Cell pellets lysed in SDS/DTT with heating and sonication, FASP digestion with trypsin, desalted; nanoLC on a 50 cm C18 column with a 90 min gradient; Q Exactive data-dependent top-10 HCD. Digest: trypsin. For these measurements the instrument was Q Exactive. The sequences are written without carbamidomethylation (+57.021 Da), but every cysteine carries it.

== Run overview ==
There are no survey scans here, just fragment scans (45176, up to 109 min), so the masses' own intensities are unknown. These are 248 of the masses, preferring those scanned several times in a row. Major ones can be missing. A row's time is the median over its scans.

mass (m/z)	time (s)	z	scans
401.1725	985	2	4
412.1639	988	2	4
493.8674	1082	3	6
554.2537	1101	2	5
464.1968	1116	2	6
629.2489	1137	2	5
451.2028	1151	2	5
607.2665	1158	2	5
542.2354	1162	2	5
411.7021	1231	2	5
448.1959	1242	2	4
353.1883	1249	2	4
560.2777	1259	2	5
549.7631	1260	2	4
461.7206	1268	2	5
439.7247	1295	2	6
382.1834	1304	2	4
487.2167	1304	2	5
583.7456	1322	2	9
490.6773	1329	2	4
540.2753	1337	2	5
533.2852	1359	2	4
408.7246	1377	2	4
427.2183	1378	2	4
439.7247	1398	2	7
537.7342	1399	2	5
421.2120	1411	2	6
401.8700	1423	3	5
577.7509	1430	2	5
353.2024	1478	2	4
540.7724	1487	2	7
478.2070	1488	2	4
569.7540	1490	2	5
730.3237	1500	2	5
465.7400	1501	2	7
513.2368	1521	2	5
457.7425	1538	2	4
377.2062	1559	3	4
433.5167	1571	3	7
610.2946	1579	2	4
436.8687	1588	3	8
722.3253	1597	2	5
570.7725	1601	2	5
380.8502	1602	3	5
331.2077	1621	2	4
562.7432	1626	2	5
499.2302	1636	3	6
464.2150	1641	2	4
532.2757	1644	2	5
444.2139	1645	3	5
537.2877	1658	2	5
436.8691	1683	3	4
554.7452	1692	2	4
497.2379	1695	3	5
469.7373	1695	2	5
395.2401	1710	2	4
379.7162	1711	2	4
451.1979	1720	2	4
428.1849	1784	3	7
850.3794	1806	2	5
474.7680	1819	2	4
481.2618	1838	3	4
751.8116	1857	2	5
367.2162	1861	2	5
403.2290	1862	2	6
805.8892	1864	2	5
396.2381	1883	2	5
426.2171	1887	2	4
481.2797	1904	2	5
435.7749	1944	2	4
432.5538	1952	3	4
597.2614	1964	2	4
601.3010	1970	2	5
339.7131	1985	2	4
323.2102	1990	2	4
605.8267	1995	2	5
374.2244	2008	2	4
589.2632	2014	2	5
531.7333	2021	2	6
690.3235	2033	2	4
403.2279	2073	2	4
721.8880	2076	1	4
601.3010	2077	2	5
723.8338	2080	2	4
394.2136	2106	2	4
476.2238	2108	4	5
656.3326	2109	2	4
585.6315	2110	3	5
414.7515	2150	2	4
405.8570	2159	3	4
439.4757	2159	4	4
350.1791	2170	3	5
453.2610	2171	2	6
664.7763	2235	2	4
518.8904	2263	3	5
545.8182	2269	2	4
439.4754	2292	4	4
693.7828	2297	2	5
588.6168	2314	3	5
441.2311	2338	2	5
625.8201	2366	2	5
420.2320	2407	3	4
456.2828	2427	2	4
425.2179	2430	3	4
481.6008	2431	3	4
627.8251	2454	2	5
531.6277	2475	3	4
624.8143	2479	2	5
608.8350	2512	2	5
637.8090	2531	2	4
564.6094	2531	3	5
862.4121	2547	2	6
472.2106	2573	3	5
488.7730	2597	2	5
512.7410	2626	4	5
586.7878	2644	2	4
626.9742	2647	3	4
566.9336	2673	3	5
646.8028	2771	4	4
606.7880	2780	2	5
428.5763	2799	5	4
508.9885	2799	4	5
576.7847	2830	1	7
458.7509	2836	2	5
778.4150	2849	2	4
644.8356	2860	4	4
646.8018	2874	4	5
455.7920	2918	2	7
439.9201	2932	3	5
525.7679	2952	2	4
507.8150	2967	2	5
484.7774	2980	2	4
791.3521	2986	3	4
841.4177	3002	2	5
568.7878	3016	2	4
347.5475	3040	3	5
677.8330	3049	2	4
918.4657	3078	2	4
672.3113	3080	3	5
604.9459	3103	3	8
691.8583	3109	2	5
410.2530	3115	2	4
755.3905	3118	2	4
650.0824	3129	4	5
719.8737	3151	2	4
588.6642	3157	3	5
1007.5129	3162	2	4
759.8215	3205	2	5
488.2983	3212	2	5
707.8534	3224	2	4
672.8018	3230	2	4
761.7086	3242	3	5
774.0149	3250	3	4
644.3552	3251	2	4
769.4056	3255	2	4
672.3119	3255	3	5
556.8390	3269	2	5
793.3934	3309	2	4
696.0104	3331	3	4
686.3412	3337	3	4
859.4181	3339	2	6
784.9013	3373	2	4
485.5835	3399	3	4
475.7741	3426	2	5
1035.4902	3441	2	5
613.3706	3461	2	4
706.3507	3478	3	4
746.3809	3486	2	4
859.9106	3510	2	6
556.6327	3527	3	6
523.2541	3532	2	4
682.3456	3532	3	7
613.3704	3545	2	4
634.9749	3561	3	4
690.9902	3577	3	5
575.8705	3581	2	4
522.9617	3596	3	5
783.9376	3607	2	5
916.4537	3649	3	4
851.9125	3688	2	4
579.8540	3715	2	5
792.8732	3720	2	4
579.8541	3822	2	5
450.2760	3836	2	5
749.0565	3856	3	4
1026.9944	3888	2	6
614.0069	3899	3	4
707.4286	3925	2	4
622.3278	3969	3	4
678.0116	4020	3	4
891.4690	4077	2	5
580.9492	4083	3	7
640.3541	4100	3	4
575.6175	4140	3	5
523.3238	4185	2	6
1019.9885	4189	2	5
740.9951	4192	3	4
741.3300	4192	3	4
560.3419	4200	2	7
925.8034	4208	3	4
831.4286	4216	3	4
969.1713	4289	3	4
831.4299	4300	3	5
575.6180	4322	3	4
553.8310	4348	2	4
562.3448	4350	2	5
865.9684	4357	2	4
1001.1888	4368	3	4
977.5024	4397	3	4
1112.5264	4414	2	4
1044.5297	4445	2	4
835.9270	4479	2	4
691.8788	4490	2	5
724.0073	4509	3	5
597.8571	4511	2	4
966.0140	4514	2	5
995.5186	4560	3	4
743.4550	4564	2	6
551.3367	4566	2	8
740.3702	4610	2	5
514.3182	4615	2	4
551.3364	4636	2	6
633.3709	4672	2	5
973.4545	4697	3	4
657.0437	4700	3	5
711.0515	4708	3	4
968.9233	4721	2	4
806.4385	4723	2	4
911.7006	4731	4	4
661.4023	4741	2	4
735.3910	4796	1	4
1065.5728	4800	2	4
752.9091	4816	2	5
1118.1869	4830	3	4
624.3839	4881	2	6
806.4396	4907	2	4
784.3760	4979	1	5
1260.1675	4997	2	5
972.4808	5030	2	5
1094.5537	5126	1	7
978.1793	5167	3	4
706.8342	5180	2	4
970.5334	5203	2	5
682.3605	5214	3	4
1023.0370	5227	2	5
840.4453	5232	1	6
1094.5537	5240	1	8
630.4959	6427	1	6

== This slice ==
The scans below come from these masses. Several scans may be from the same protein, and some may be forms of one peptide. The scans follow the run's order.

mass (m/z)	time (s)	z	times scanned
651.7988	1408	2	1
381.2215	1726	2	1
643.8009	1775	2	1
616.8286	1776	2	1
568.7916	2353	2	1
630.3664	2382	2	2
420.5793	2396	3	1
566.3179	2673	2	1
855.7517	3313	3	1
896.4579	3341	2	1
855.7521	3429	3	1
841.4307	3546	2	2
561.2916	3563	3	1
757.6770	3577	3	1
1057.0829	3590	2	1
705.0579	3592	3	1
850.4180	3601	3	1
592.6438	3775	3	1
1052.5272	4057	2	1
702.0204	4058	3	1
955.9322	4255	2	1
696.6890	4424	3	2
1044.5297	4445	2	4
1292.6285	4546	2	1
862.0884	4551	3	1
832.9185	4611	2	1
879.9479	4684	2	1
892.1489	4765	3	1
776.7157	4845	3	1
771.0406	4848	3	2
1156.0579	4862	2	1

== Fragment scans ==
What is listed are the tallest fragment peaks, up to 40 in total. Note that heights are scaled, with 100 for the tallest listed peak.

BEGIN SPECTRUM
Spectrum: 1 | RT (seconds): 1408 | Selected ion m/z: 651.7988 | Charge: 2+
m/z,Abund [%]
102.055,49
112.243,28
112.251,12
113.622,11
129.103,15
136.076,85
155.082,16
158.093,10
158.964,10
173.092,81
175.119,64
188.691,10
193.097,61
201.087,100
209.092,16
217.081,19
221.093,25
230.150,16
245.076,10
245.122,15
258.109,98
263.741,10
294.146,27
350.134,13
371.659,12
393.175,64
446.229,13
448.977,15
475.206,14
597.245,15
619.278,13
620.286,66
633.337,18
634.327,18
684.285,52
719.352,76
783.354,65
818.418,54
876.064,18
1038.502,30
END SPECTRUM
Labelled peaks: 294.146 y2 +M[+15.9949]K | 597.245 y5 +SSE | 684.285 y6 +S | 783.354 y7 +V | 201.087 b2 +AE | 258.109 b3 +G | 129.103 y1-H2O | 230.150 y2-CH4SO | 620.286 y6-CH4SO | 719.352 y7-CH4SO | 818.418 y8-CH4SO | 1038.502 y10-CH4SO | 173.092 a2 | 350.134 internal-EGY | 102.055 imm. E | 136.076 imm. Y
Best hit: AEGYVVSSSEM[+15.9949]K
Estimated confidence: 99%

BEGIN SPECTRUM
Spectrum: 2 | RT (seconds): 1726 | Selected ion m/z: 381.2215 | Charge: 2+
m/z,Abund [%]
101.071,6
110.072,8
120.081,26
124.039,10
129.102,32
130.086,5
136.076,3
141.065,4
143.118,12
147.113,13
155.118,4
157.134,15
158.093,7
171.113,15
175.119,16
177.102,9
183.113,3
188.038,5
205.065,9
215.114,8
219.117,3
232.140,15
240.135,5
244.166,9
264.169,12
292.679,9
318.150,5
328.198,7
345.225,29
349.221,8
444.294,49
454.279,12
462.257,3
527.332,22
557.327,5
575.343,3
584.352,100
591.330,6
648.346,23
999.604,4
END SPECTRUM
Labelled peaks: 175.119 y1 +R | 232.140 y2 +G | 345.225 y3 +L | 444.294 y4 +V | 591.330 y5 +M[+15.9949] | 648.346 y6 +G | 171.113 b2 +LG | 318.150 b3 +M[+15.9949] | 158.093 y1-NH3 | 215.114 y2-NH3 | 328.198 y3-NH3 | 527.332 y5-CH4SO | 584.352 y6-CH4SO | 143.118 a2 | 349.221 precursor-CH4SO 2+
Best hit: LGM[+15.9949]VLGR
Estimated confidence: 99%

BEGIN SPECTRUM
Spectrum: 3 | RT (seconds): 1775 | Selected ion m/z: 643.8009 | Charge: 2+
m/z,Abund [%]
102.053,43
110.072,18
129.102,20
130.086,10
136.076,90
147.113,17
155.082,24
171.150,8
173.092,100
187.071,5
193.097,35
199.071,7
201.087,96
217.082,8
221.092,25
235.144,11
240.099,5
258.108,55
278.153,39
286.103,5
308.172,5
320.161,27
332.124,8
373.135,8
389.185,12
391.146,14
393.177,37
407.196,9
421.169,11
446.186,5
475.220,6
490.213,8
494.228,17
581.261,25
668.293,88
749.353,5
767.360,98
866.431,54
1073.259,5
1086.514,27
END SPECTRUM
Relative to scan 1, the neutral mass is about 16.00 Da lighter. The peaks in common include that scan's b2 and b3. Moved by the same mass: that scan's y2 to 278.153, y5 to 581.261, y6 to 668.293, y7 to 767.360.
Labelled peaks: 147.113 y1 +K | 278.153 y2 +M | 407.196 y3 +E | 494.228 y4 +S | 581.261 y5 +S | 668.293 y6 +S | 767.360 y7 +V | 866.431 y8 +V | 1086.514 y10 +GY | 201.087 b2 +AE | 258.108 b3 +G | 421.169 b4 +Y | 129.102 y1-H2O | 130.086 y1-NH3 | 389.185 y3-H2O | 749.353 y7-H2O | 240.099 b3-H2O | 173.092 a2 | 393.177 a4 | 187.071 internal-EG | 193.097 internal-GY-CO | 199.071 internal-SE-H2O | 217.082 internal-SE | 221.092 internal-GY | 320.161 internal-GYV | 391.146 internal-SSSE | 136.076 imm. Y
Best hit: AEGYVVSSSEMK
Estimated confidence: 99%

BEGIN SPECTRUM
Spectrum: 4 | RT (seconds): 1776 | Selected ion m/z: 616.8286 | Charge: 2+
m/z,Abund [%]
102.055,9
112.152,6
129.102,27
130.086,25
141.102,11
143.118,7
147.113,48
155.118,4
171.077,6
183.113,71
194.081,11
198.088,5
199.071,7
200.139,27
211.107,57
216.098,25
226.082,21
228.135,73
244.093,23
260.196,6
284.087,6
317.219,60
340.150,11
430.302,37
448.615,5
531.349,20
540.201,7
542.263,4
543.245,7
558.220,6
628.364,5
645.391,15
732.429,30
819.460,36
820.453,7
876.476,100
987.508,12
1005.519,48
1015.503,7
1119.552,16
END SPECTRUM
Labelled peaks: 147.113 y1 +K | 260.196 y2 +I | 317.219 y3 +G | 430.302 y4 +L | 531.349 y5 +T | 645.391 y6 +N | 732.429 y7 +S | 819.460 y8 +S | 876.476 y9 +G | 1005.519 y10 +E | 1119.552 y11 +N | 228.135 b2 +LN | 129.102 y1-H2O | 130.086 y1-NH3 | 628.364 y6-NH3 | 987.508 y10-H2O | 211.107 b2-NH3 | 340.150 b3-NH3 | 200.139 a2 | 198.088 internal-NT-H2O | 216.098 internal-NT | 226.082 internal-NE-H2O | 244.093 internal-NE | 102.055 imm. E
Best hit: LNEGSSNTLGIK
Estimated confidence: 99%

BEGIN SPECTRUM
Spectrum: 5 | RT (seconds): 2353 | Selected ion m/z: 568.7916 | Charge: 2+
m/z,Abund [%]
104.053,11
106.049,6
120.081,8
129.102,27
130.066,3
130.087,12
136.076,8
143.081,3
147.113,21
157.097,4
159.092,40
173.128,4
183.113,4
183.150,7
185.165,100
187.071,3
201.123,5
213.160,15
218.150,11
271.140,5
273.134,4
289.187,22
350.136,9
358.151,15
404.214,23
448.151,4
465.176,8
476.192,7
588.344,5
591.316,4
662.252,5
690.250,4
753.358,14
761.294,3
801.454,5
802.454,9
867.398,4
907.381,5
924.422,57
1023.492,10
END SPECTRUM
Labelled peaks: 147.113 y1 +K | 218.150 y2 +A | 289.187 y3 +A | 404.214 y4 +D | 753.358 y6 +WY | 867.398 y7 +N | 924.422 y8 +G | 1023.492 y9 +V | 213.160 b2 +IV | 129.102 y1-H2O | 130.087 y1-NH3 | 201.123 y2-NH3 | 185.165 a2 | 143.081 internal-AA | 157.097 internal-VG | 187.071 internal-DA | 271.140 internal-VGN | 350.136 internal-YDA | 358.151 internal-GNW | 465.176 internal-WYD | 136.076 imm. Y | 159.092 imm. W
Best hit: IVGNWYDAAK
Estimated confidence: 95%

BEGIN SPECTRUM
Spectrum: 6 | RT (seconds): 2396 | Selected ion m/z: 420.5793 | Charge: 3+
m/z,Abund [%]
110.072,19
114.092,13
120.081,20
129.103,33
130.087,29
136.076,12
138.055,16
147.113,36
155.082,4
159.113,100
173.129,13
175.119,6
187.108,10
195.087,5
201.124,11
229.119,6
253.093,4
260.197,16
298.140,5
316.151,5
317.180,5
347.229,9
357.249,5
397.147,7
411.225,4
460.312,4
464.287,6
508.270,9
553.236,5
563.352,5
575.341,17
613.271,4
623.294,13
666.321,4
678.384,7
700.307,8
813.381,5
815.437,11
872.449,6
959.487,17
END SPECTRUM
Labelled peaks: 147.113 y1 +K | 260.197 y2 +I | 347.229 y3 +S | 460.312 y4 +L | 575.341 y5 +D | 129.103 y1-H2O | 130.087 y1-NH3 | 411.225 b4-NH3 | 298.140 internal-SLD-H2O | 316.151 internal-SLD
Best hit: KIADGSLDLSIK
Estimated confidence: 90%

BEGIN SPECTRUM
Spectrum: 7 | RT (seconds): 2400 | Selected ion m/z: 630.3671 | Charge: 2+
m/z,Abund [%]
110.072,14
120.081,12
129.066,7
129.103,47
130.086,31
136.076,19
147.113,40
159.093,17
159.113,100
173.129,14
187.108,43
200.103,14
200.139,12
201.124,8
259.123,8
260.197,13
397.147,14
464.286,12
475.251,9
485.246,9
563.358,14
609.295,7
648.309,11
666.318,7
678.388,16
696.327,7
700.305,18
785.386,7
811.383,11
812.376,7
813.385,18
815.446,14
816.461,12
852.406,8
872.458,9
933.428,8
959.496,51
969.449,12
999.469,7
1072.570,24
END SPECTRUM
Labelled peaks: 147.113 y1 +K | 260.197 y2 +I | 129.103 y1-H2O | 130.086 y1-NH3 | 815.446 y8-NH3
Best hit: KIADGSLDLSIK
Estimated confidence: 60%
Competing matches: another sequence or form (confidence 40%)
Further peaks fit a co-eluting peptide: SVLSGHDVGFIK (2+), giving 187.108 b2 | 464.286 y4 | 563.358 y5 | 696.327 b7 | 872.458 y8 | 959.496 y9

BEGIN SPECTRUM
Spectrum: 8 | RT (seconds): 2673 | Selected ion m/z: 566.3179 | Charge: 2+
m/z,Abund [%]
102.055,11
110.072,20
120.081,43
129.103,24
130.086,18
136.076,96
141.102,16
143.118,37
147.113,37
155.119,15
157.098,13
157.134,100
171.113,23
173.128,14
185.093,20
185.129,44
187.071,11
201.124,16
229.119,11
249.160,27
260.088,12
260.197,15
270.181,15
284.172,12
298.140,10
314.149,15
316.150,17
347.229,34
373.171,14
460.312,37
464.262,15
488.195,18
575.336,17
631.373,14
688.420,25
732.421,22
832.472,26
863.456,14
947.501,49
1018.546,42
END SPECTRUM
Relative to scan 6, this peptide measures about 128.09 Da lighter. Recurring here: scan 6's y1, y2, y3, y4 and y5.
Labelled peaks: 147.113 y1 +K | 260.197 y2 +I | 347.229 y3 +S | 460.312 y4 +L | 575.336 y5 +D | 688.420 y6 +L | 832.472 y8 +GS | 947.501 y9 +D | 1018.546 y10 +A | 185.129 b2 +IA | 129.103 y1-H2O | 130.086 y1-NH3 | 157.134 a2 | 173.128 internal-SL-CO | 187.071 internal-AD | 201.124 internal-SL | 229.119 internal-LD | 260.088 internal-DGS | 298.140 internal-SLD-H2O | 316.150 internal-SLD | 373.171 internal-DGSL
Best hit: IADGSLDLSIK
Estimated confidence: 99%

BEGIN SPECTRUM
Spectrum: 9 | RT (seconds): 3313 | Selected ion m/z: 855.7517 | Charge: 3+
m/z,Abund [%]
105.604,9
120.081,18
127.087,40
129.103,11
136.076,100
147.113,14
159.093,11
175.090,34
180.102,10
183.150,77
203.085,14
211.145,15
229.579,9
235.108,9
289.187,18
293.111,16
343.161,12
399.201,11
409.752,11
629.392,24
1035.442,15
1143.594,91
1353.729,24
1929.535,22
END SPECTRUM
Labelled peaks: 147.113 y1 +K | 289.187 y3 +AA | 629.392 y7 | 1143.594 y13 | 1353.729 y15 +PI | 203.085 b2 +AM | 129.103 y1-H2O | 175.090 a2 | 183.150 internal-PI-CO | 211.145 internal-PI | 293.111 internal-YE | 343.161 internal-GADV | 136.076 imm. Y
Best hit: AMYEDGADVIM[+15.9949]PISGGANQGVLAAAK
Estimated confidence: 55%
Competing matches: another sequence or form (confidence 45%)

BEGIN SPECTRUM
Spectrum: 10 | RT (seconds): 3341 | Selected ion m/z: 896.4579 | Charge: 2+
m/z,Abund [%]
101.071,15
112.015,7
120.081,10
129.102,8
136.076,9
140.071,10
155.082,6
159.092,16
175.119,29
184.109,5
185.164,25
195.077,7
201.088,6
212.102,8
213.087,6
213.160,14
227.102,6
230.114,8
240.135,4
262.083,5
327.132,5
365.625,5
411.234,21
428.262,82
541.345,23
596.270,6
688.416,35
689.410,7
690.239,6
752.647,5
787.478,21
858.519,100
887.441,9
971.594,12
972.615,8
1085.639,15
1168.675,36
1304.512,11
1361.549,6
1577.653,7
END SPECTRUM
Labelled peaks: 175.119 y1 +R | 428.262 y4 +PGV | 541.345 y5 +L | 688.416 y6 +F | 787.478 y7 +V | 858.519 y8 +A | 971.594 y9 +I | 1085.639 y10 +N | 230.114 b2 +QT | 411.234 y4-NH3 | 212.102 b2-H2O | 213.087 b2-NH3 | 327.132 b3-H2O | 690.239 b6-NH3 | 101.071 a1 | 887.441 precursor-H2O 2+ | 155.082 internal-PG | 262.083 internal-M[+15.9949]N | 120.081 imm. F
Best hit: QTDSQM[+15.9949]NIAVFLPGVR
Estimated confidence: 99%

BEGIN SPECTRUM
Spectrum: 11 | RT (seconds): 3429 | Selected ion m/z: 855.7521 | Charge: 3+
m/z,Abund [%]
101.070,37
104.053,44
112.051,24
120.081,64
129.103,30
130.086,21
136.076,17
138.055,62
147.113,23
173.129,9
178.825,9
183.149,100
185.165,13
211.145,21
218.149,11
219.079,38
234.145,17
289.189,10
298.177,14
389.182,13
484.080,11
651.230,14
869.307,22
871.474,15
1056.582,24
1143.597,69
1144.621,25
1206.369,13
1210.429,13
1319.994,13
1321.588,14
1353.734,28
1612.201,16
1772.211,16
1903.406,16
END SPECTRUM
Labelled peaks: 147.113 y1 +K | 218.149 y2 +A | 289.189 y3 +A | 1056.582 y12 | 1143.597 y13 +S | 1353.734 y15 +PI | 219.079 b2 +AM[+15.9949] | 869.307 b8 | 129.103 y1-H2O | 130.086 y1-NH3 | 298.177 internal-PIS | 101.070 imm. Q | 104.053 imm. M | 136.076 imm. Y
Best hit: AM[+15.9949]YEDGADVIMPISGGANQGVLAAAK
Estimated confidence: 90%

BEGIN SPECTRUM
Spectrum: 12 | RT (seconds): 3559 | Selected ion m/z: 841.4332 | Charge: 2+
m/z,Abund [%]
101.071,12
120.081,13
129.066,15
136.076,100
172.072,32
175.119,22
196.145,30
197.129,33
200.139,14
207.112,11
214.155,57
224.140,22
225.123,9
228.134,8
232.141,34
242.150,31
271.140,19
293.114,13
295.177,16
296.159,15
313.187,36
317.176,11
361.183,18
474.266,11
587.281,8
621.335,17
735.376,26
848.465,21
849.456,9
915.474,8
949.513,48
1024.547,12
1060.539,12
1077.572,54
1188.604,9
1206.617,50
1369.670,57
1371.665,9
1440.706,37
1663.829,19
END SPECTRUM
Labelled peaks: 175.119 y1 +R | 232.141 y2 +G | 361.183 y3 +E | 474.266 y4 +I | 621.335 y5 +F | 735.376 y6 +N | 848.465 y7 +L | 949.513 y8 +T | 1077.572 y9 +Q | 1206.617 y10 +E | 1369.670 y11 +Y | 1440.706 y12 +A | 242.150 b2 +QL | 313.187 b3 +A | 1060.539 y9-NH3 | 1188.604 y10-H2O | 224.140 b2-H2O | 225.123 b2-NH3 | 295.177 b3-H2O | 296.159 b3-NH3 | 587.281 b5-H2O | 101.071 a1 | 214.155 a2 | 200.139 internal-LN-CO | 228.134 internal-LN | 293.114 internal-YE | 120.081 imm. F | 136.076 imm. Y
Best hit: QLAYEQTLNFIEGR
Estimated confidence: 99%

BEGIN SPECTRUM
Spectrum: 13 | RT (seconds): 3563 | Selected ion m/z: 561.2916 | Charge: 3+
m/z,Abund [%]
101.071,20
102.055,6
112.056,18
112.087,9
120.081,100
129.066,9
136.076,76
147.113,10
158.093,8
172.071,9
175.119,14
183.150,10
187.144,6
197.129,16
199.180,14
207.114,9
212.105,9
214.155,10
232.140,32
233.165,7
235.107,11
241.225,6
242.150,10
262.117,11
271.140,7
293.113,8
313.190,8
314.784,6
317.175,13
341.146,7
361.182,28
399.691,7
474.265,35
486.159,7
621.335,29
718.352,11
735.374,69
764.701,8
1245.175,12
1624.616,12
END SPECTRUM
Same neutral mass as scan 12, at another charge and at about the same time. Recurring here: that scan's b2, b3, y1, y2, y3, y4, y5 and y6.
Labelled peaks: 175.119 y1 +R | 232.140 y2 +G | 361.182 y3 +E | 474.265 y4 +I | 621.335 y5 +F | 735.374 y6 +N | 242.150 b2 +QL | 313.190 b3 +A | 158.093 y1-NH3 | 718.352 y6-NH3 | 101.071 a1 | 214.155 a2 | 207.114 internal-AY-CO | 235.107 internal-AY | 262.117 internal-NF | 293.113 internal-YE | 102.055 imm. E | 112.087 imm. R-NH3 | 120.081 imm. F | 136.076 imm. Y
Best hit: QLAYEQTLNFIEGR
Estimated confidence: 99%

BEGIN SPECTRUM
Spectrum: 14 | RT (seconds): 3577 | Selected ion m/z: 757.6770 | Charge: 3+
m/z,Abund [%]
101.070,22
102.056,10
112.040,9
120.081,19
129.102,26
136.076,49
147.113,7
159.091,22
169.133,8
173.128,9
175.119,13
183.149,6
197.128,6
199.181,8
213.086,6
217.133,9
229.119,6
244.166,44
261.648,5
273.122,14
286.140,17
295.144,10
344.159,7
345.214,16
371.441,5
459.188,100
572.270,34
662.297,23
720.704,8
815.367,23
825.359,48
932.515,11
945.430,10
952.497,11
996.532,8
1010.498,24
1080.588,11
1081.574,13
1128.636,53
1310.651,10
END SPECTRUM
Labelled peaks: none made
Best hit: no peptide assigned

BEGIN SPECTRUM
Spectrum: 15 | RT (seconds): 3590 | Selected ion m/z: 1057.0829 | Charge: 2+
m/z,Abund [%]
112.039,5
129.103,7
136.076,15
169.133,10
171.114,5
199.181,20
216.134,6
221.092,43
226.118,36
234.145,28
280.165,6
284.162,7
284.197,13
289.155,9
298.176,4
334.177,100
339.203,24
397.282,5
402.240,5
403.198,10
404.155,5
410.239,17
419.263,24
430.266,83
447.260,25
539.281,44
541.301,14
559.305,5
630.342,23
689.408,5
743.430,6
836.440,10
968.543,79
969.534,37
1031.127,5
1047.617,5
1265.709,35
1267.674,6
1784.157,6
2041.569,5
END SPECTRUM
Labelled peaks: 234.145 y2 +SK | 430.266 y4 +PV | 559.305 y5 +E | 630.342 y6 +A | 743.430 y7 +I | 968.543 y9 +PQ | 1265.709 y12 +PSL | 221.092 b2 +YG | 334.177 b3 +L | 447.260 b4 +I | 129.103 y1-H2O | 216.134 y2-H2O | 541.301 y5-H2O | 419.263 a4 | 171.114 internal-GL | 226.118 internal-PQ | 280.165 internal-PSL-H2O | 284.162 internal-PVS | 284.197 internal-GLI | 298.176 internal-PSL | 339.203 internal-LPQ | 397.282 internal-GLII | 410.239 internal-PQIA | 539.281 internal-PQIAE | 136.076 imm. Y
Best hit: YGLIISSNPSLPQIAEPVSK
Estimated confidence: 99%

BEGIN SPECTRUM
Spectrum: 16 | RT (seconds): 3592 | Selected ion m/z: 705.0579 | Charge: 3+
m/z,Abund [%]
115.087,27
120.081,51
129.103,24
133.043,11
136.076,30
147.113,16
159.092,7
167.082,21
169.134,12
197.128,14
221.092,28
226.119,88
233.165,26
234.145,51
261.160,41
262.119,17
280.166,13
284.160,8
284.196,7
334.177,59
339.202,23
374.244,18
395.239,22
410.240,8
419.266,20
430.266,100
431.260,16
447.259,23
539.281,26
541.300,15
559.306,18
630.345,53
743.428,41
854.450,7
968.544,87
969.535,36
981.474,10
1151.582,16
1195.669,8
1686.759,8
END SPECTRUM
Same neutral mass as scan 15, at another charge and at about the same time. Shared peaks include that scan's b3, b4, y2, y4, y5, y6, y7 and y9.
Labelled peaks: 147.113 y1 +K | 234.145 y2 +S | 430.266 y4 +PV | 559.306 y5 +E | 630.345 y6 +A | 743.428 y7 +I | 968.544 y9 +PQ | 221.092 b2 +YG | 334.177 b3 +L | 447.259 b4 +I | 129.103 y1-H2O | 541.300 y5-H2O | 854.450 y8-NH3 | 419.266 a4 | 169.134 internal-PV-CO | 197.128 internal-PV | 226.119 internal-PQ | 284.160 internal-PVS | 284.196 internal-GLI | 339.202 internal-LPQ | 410.240 internal-PQIA | 539.281 internal-PQIAE | 136.076 imm. Y
Best hit: YGLIISSNPSLPQIAEPVSK
Estimated confidence: 99%

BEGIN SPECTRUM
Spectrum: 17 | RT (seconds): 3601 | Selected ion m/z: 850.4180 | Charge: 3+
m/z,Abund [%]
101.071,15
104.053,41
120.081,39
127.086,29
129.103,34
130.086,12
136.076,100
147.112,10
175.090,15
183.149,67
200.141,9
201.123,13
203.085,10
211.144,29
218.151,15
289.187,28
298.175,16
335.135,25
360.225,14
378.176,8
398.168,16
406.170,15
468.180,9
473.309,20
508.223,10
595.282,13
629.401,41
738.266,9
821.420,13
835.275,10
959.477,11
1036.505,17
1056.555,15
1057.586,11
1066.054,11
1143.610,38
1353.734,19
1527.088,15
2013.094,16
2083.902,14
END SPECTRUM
Relative to scan 11, the neutral mass is about 16.00 Da lighter. Recurring here: scan 11's y1, y2, y3, y13 and y15.
Labelled peaks: 147.112 y1 +K | 218.151 y2 +A | 289.187 y3 +A | 360.225 y4 +A | 473.309 y5 +L | 629.401 y7 +GV | 1143.610 y13 | 1353.734 y15 +PI | 203.085 b2 +AM | 738.266 b7 | 129.103 y1-H2O | 130.086 y1-NH3 | 200.141 y2-H2O | 201.123 y2-NH3 | 175.090 a2 | 183.149 internal-PI-CO | 211.144 internal-PI | 298.175 internal-PIS | 101.071 imm. Q | 104.053 imm. M | 136.076 imm. Y
Best hit: AMYEDGADVIMPISGGANQGVLAAAK
Estimated confidence: 90%

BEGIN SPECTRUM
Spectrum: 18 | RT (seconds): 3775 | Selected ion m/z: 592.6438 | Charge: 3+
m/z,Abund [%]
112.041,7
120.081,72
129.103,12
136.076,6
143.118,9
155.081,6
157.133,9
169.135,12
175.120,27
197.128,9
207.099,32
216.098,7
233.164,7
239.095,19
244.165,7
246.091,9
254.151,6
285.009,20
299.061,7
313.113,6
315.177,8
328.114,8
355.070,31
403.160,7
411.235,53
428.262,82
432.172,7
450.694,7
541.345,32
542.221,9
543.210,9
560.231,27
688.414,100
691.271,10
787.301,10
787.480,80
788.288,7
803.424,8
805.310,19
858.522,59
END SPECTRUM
Compared with scan 10, the neutral mass is about 15.99 Da lighter. The peaks in common include scan 10's y1, y4, y5, y6, y7 and y8.
Labelled peaks: 175.120 y1 +R | 428.262 y4 +PGV | 541.345 y5 +L | 688.414 y6 +F | 787.480 y7 +V | 858.522 y8 +A | 432.172 b4 | 560.231 b5 +Q | 691.271 b6 +M | 805.310 b7 +N | 411.235 y4-NH3 | 328.114 b3-NH3 | 542.221 b5-H2O | 543.210 b5-NH3 | 787.301 b7-H2O | 788.288 b7-NH3 | 155.081 internal-PG | 216.098 internal-SQ | 246.091 internal-MN | 254.151 internal-PGV | 120.081 imm. F
Best hit: QTDSQMNIAVFLPGVR
Estimated confidence: 99%

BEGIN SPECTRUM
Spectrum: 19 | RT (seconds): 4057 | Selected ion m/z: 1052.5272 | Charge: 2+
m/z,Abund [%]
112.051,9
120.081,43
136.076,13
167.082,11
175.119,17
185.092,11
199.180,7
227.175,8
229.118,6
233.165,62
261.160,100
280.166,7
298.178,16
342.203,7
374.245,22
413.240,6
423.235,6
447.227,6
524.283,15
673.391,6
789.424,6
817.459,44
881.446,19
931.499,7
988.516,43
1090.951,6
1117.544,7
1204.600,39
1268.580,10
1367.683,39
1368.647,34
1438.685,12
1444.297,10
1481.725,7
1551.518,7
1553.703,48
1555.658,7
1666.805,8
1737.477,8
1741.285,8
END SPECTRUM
Labelled peaks: 175.119 y1 +R | 423.235 y3 +TF | 524.283 y4 +T | 881.446 y7 +PM[+15.9949]I | 1268.580 y11 | 261.160 b2 +FL | 374.245 b3 +L | 673.391 b6 +LDA | 817.459 y7-CH4SO | 931.499 y8-CH4SO | 988.516 y9-CH4SO | 1204.600 y11-CH4SO | 1666.805 y15-CH4SO | 233.165 a2 | 199.180 internal-LL-CO | 227.175 internal-LL | 229.118 internal-LD | 342.203 internal-LLD | 413.240 internal-LLDA | 120.081 imm. F | 136.076 imm. Y
Best hit: FLLLDAYSEGNPM[+15.9949]ITTFR
Estimated confidence: 90%

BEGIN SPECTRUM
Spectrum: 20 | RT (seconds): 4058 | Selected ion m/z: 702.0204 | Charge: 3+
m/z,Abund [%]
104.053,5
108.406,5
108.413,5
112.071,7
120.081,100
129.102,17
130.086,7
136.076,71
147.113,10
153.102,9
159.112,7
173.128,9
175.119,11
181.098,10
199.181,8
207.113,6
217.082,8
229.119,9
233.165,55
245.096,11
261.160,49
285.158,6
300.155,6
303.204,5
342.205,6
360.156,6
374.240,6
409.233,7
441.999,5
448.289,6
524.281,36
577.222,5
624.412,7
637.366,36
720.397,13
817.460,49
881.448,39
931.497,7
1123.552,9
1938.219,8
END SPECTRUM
Same neutral mass as scan 19, at another charge and at about the same time. Shared peaks include scan 19's b2, b3, y1, y4 and y7.
Labelled peaks: 175.119 y1 +R | 524.281 y4 +TTF | 637.366 y5 +I | 881.448 y7 +PM[+15.9949] | 261.160 b2 +FL | 374.240 b3 +L | 720.397 y6-CH4SO | 817.460 y7-CH4SO | 931.497 y8-CH4SO | 233.165 a2 | 217.082 internal-SE | 229.119 internal-LD | 245.096 internal-PM[+15.9949] | 300.155 internal-LDA | 104.053 imm. M | 120.081 imm. F | 136.076 imm. Y
Best hit: FLLLDAYSEGNPM[+15.9949]ITTFR
Estimated confidence: 90%

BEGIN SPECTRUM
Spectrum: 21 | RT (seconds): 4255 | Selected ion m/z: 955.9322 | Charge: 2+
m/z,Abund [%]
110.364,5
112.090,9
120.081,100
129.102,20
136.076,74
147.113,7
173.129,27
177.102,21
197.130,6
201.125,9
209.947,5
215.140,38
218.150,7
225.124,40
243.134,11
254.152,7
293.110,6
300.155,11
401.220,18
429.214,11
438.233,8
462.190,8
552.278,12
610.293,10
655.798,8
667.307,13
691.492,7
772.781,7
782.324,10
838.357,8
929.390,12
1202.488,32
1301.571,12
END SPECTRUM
Labelled peaks: 147.113 y1 +K | 218.150 y2 +A | 438.233 y4 +GY | 552.278 y5 +N | 667.307 y6 +D | 782.324 y7 +D | 929.390 y8 +F | 1202.488 y10 +SW | 1301.571 y11 +V | 243.134 b2 +EL | 300.155 b3 +G | 610.293 b5 +FY | 129.102 y1-H2O | 201.125 y2-NH3 | 225.124 b2-H2O | 429.214 b4-H2O | 215.140 a2 | 120.081 imm. F | 136.076 imm. Y
Best hit: ELGFYVSWFDDNGYAK
Estimated confidence: 99%

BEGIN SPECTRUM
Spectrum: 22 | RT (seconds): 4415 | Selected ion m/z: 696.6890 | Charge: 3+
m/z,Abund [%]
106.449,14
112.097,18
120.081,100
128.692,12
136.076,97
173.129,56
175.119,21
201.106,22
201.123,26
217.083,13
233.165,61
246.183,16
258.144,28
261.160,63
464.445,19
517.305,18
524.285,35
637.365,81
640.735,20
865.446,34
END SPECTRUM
Against scan 20, this peptide measures about 15.99 Da lighter. Shared peaks include that scan's b2, y1, y4 and y5. Shifted by that mass: scan 20's y7 to 865.446.
Labelled peaks: 175.119 y1 +R | 524.285 y4 +TTF | 637.365 y5 +I | 865.446 y7 +PM | 261.160 b2 +FL | 233.165 a2 | 217.083 internal-SE | 120.081 imm. F | 136.076 imm. Y
Best hit: FLLLDAYSEGNPMITTFR
Estimated confidence: 90%

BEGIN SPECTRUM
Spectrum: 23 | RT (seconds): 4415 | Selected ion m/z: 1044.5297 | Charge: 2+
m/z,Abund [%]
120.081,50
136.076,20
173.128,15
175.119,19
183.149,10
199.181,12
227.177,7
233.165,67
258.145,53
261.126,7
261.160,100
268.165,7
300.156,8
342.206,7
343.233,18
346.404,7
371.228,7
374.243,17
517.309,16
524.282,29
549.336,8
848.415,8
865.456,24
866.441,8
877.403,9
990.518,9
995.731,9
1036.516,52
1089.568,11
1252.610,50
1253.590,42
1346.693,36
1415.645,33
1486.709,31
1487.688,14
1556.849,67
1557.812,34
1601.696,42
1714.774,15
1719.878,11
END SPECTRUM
Same neutral mass as scan 22, at another charge and at about the same time. Recurring here: scan 22's b2, y1, y4 and y7.
Labelled peaks: 175.119 y1 +R | 524.282 y4 +TTF | 865.456 y7 +PMI | 1036.516 y9 +GN | 1252.610 y11 +SE | 1415.645 y12 +Y | 1486.709 y13 +A | 1601.696 y14 +D | 261.160 b2 +FL | 374.243 b3 +L | 233.165 a2 | 199.181 internal-LL-CO | 227.177 internal-LL | 300.156 internal-LDA | 120.081 imm. F | 136.076 imm. Y
Best hit: FLLLDAYSEGNPMITTFR
Estimated confidence: 99%

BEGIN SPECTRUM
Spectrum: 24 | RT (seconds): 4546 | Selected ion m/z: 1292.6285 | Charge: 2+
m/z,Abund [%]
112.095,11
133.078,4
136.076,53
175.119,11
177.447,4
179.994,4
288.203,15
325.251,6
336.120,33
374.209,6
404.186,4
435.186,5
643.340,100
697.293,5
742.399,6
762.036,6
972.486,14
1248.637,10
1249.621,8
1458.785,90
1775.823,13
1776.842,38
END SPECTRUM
Labelled peaks: 175.119 y1 +R | 288.203 y2 +I | 643.340 y5 +PEE | 742.399 y6 +V | 972.486 y8 +ET | 1248.637 y10 +YI | 1458.785 y12 +PI | 336.120 b3 +DGY | 435.186 b4 +V | 374.209 internal-PIY | 136.076 imm. Y
Best hit: DGYVNFISDDPIYIETVPEEIR
Estimated confidence: 90%

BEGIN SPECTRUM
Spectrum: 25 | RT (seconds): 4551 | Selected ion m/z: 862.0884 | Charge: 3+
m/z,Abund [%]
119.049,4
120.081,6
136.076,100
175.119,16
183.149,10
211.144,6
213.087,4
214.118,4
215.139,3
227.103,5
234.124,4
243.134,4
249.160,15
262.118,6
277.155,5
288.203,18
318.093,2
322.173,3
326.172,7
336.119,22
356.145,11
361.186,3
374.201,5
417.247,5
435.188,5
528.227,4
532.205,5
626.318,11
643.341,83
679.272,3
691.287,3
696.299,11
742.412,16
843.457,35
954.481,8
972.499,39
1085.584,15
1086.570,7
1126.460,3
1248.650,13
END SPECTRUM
The same neutral mass as scan 24, at another charge and at about the same time. The peaks in common include scan 24's b3, b4, y1, y2, y5, y6, y8 and y10.
Labelled peaks: 175.119 y1 +R | 288.203 y2 +I | 417.247 y3 +E | 643.341 y5 +PE | 322.173 y5 2+ | 742.412 y6 +V | 843.457 y7 +T | 972.499 y8 +E | 1085.584 y9 +I | 1248.650 y10 +Y | 336.119 b3 +DGY | 435.188 b4 +V | 696.299 b6 +NF | 1126.460 b10 | 626.318 y5-NH3 | 954.481 y8-H2O | 532.205 b5-NH3 | 679.272 b6-NH3 | 183.149 internal-PI-CO | 211.144 internal-PI | 213.087 internal-DP | 214.118 internal-VN | 215.139 internal-IE-CO | 227.103 internal-PE | 234.124 internal-NF-CO | 243.134 internal-IE | 249.160 internal-IY-CO | 262.118 internal-NF | 277.155 internal-IY | 318.093 internal-SDD | 326.172 internal-DPI | 356.145 internal-PEE | 361.186 internal-VNF | 120.081 imm. F | 136.076 imm. Y
Best hit: DGYVNFISDDPIYIETVPEEIR
Estimated confidence: 99%

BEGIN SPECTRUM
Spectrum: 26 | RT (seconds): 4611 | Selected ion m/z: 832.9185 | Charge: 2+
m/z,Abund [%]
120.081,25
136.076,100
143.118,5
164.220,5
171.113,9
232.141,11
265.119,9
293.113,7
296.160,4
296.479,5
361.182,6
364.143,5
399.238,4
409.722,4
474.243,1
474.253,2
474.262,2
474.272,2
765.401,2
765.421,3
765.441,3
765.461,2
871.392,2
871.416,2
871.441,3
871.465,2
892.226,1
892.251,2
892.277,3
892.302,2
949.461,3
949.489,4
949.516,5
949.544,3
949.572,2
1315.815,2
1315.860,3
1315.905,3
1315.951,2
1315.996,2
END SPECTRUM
Against scan 12, the neutral mass is about 17.03 Da lighter. The peaks in common include scan 12's y2, y3, y4 and y8. Shifted by that mass: that scan's b3 to 296.160.
Labelled peaks: 232.141 y2 +GR | 361.182 y3 +E | 474.262 y4 +I | 949.516 y8 | 296.160 b3 +[-17.0265]-QLA | 265.119 internal-YE-CO | 293.113 internal-YE | 120.081 imm. F | 136.076 imm. Y
Best hit: [-17.0265]-QLAYEQTLNFIEGR
Estimated confidence: 90%

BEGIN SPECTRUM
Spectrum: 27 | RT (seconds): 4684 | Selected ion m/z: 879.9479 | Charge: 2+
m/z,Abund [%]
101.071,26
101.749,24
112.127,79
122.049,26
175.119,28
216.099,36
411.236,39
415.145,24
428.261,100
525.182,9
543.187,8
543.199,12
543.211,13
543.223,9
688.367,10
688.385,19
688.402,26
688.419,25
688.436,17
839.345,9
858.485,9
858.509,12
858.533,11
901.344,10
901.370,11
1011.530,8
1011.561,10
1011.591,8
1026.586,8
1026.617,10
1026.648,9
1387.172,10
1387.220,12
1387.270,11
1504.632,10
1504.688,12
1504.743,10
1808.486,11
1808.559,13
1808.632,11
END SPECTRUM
Relative to scan 18, this peptide measures about 17.03 Da lighter. Recurring here: that scan's y1, y4 and y6. Shifted by that mass: that scan's b4 to 415.145, b5 to 543.199.
Labelled peaks: 175.119 y1 +R | 428.261 y4 +PGV | 688.419 y6 +FL | 415.145 b4 | 543.199 b5 +Q | 901.370 b8 +MNI | 411.236 y4-NH3 | 101.071 imm. Q
Best hit: [-17.0265]-QTDSQMNIAVFLPGVR
Estimated confidence: 90%

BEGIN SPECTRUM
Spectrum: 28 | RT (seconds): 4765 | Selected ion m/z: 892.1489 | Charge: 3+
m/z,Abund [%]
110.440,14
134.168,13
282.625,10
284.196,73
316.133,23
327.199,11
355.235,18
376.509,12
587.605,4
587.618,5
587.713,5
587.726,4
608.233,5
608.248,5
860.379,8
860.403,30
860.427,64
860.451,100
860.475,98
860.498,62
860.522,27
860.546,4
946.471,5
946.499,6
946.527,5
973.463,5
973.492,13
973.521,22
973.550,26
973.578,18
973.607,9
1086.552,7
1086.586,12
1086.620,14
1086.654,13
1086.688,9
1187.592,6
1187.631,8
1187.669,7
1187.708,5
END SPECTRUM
Labelled peaks: 860.451 y8 | 973.550 y9 +L | 1086.620 y10 +I | 1187.669 y11 +T | 284.196 b3 +LGL | 1187.592 y22-NH3 2+
Best hit: LGLIAGQEYPAM[+15.9949]LNTILPAFLEGAR
Estimated confidence: 60%
Competing matches: another sequence or form (confidence 40%)

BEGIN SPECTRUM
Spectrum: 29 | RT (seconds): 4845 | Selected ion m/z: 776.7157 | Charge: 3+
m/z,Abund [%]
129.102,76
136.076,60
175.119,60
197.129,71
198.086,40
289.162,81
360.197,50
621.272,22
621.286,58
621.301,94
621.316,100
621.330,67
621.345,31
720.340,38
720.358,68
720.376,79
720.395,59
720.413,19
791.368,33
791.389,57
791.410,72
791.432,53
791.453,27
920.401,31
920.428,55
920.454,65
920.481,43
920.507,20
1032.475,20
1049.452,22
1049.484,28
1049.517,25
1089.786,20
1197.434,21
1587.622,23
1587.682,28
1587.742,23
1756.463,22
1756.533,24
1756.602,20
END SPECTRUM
Labelled peaks: 175.119 y1 +R | 289.162 y2 +N | 360.197 y3 +A | 621.316 y5 +NF | 720.376 y6 +V | 791.410 y7 +A | 920.454 y8 +E | 1049.517 y9 +E | 1032.475 y9-NH3 | 198.086 b3-H2O | 136.076 imm. Y
Best hit: AGSPVYEM[+15.9949]LASGVEEAVNFANR via the M+1 peak
Estimated confidence: 90%

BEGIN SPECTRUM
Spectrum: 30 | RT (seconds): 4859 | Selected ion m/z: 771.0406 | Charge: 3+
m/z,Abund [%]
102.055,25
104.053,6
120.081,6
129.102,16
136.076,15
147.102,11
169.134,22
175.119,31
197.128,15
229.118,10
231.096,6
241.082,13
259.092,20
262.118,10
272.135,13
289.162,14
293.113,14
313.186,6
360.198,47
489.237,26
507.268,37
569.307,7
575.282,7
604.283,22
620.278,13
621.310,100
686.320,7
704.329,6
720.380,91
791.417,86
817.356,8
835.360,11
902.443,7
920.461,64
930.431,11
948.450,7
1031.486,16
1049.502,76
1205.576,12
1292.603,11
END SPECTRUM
Labelled peaks: 175.119 y1 +R | 289.162 y2 +N | 360.198 y3 +A | 507.268 y4 +F | 621.310 y5 +N | 720.380 y6 +V | 791.417 y7 +A | 920.461 y8 +E | 1049.502 y9 +E | 575.282 b6 | 704.329 b7 +E | 835.360 b8 +M | 948.450 b9 +L | 272.135 y2-NH3 | 604.283 y5-NH3 | 902.443 y8-H2O | 1031.486 y9-H2O | 686.320 b7-H2O | 817.356 b8-H2O | 930.431 b9-H2O | 169.134 internal-PV-CO | 197.128 internal-PV | 229.118 internal-VE | 231.096 internal-EE-CO | 241.082 internal-EE-H2O | 259.092 internal-EE | 262.118 internal-NF | 293.113 internal-YE | 489.237 internal-PVYE | 620.278 internal-PVYEM | 102.055 imm. E | 104.053 imm. M | 120.081 imm. F | 136.076 imm. Y
Best hit: AGSPVYEMLASGVEEAVNFANR
Estimated confidence: 99%

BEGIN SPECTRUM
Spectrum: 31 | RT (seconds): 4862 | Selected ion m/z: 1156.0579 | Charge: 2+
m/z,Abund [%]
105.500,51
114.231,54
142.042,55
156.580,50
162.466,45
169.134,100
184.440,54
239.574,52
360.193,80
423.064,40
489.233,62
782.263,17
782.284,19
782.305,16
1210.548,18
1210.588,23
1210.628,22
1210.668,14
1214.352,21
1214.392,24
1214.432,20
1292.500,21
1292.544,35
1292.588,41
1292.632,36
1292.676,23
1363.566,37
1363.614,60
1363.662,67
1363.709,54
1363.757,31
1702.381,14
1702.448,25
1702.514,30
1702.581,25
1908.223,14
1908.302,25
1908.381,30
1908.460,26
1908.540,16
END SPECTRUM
Labelled peaks: 360.193 y3 +ANR | 1292.632 y12 | 1363.662 y13 +A
Best hit: AGSPVYEMLASGVEEAVNFANR
Estimated confidence: 60%
Competing matches: another sequence or form (confidence 40%)

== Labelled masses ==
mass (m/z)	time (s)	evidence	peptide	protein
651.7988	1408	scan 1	AEGYVVSSSEM[+15.9949]K	Lipoprotein (S6A8B8)
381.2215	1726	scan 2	LGM[+15.9949]VLGR	rplA
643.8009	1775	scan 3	AEGYVVSSSEMK	Lipoprotein (S6A8B8)
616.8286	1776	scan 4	LNEGSSNTLGIK	Lipoprotein (S6A8B8)
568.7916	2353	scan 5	IVGNWYDAAK	Lipoprotein (S6A8B8)
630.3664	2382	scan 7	KIADGSLDLSIK (uncertain)	Lipoprotein (S6A8B8), if the peptide is right
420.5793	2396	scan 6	KIADGSLDLSIK	Lipoprotein (S6A8B8)
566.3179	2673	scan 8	IADGSLDLSIK	Lipoprotein (S6A8B8)
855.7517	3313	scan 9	AMYEDGADVIM[+15.9949]PISGGANQGVLAAAK (uncertain)	Lipoprotein (S6A8B8), if the peptide is right
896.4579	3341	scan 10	QTDSQM[+15.9949]NIAVFLPGVR	Lipoprotein (S6A8B8)
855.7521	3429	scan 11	AM[+15.9949]YEDGADVIMPISGGANQGVLAAAK	Lipoprotein (S6A8B8)
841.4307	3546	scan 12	QLAYEQTLNFIEGR	Lipoprotein (S6A8B8)
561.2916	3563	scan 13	QLAYEQTLNFIEGR	Lipoprotein (S6A8B8)
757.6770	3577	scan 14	unknown	-
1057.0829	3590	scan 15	YGLIISSNPSLPQIAEPVSK	Lipoprotein (S6A8B8)
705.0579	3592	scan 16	YGLIISSNPSLPQIAEPVSK	Lipoprotein (S6A8B8)
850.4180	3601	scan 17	AMYEDGADVIMPISGGANQGVLAAAK	Lipoprotein (S6A8B8)
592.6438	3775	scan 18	QTDSQMNIAVFLPGVR	Lipoprotein (S6A8B8)
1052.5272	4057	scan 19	FLLLDAYSEGNPM[+15.9949]ITTFR	Lipoprotein (S6A8B8)
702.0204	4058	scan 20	FLLLDAYSEGNPM[+15.9949]ITTFR	Lipoprotein (S6A8B8)
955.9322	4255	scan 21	ELGFYVSWFDDNGYAK	Lipoprotein (S6A8B8)
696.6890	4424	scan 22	FLLLDAYSEGNPMITTFR	Lipoprotein (S6A8B8)
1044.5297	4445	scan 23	FLLLDAYSEGNPMITTFR	Lipoprotein (S6A8B8)
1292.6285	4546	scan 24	DGYVNFISDDPIYIETVPEEIR	Lipoprotein (S6A8B8)
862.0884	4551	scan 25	DGYVNFISDDPIYIETVPEEIR	Lipoprotein (S6A8B8)
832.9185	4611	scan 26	[-17.0265]-QLAYEQTLNFIEGR	Lipoprotein (S6A8B8)
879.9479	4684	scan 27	[-17.0265]-QTDSQMNIAVFLPGVR	Lipoprotein (S6A8B8)
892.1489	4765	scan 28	LGLIAGQEYPAM[+15.9949]LNTILPAFLEGAR (uncertain)	Lipoprotein (S6A8B8), if the peptide is right
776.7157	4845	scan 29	AGSPVYEM[+15.9949]LASGVEEAVNFANR via the M+1 peak	Lipoprotein (S6A8B8)
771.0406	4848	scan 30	AGSPVYEMLASGVEEAVNFANR	Lipoprotein (S6A8B8)
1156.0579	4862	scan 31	AGSPVYEMLASGVEEAVNFANR (uncertain)	Lipoprotein (S6A8B8), if the peptide is right

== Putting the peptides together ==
- Scans 1, 3, 4, 5, 6, 8, 10, 11, 12, 13, 15, 16, 17, 18, 19, 20, 21, 22, 23, 24, 25, 26, 27, 29 and 30: 13 peptides of Lipoprotein (TPE_1058, S6A8B8, Treponema pedis). These scans cover residues 27-64, 96-115, 122-139, 206-215, 222-275, 278-325 and 334-345 of its 345 residues. Scans 7, 9, 28 and 31 may belong here too.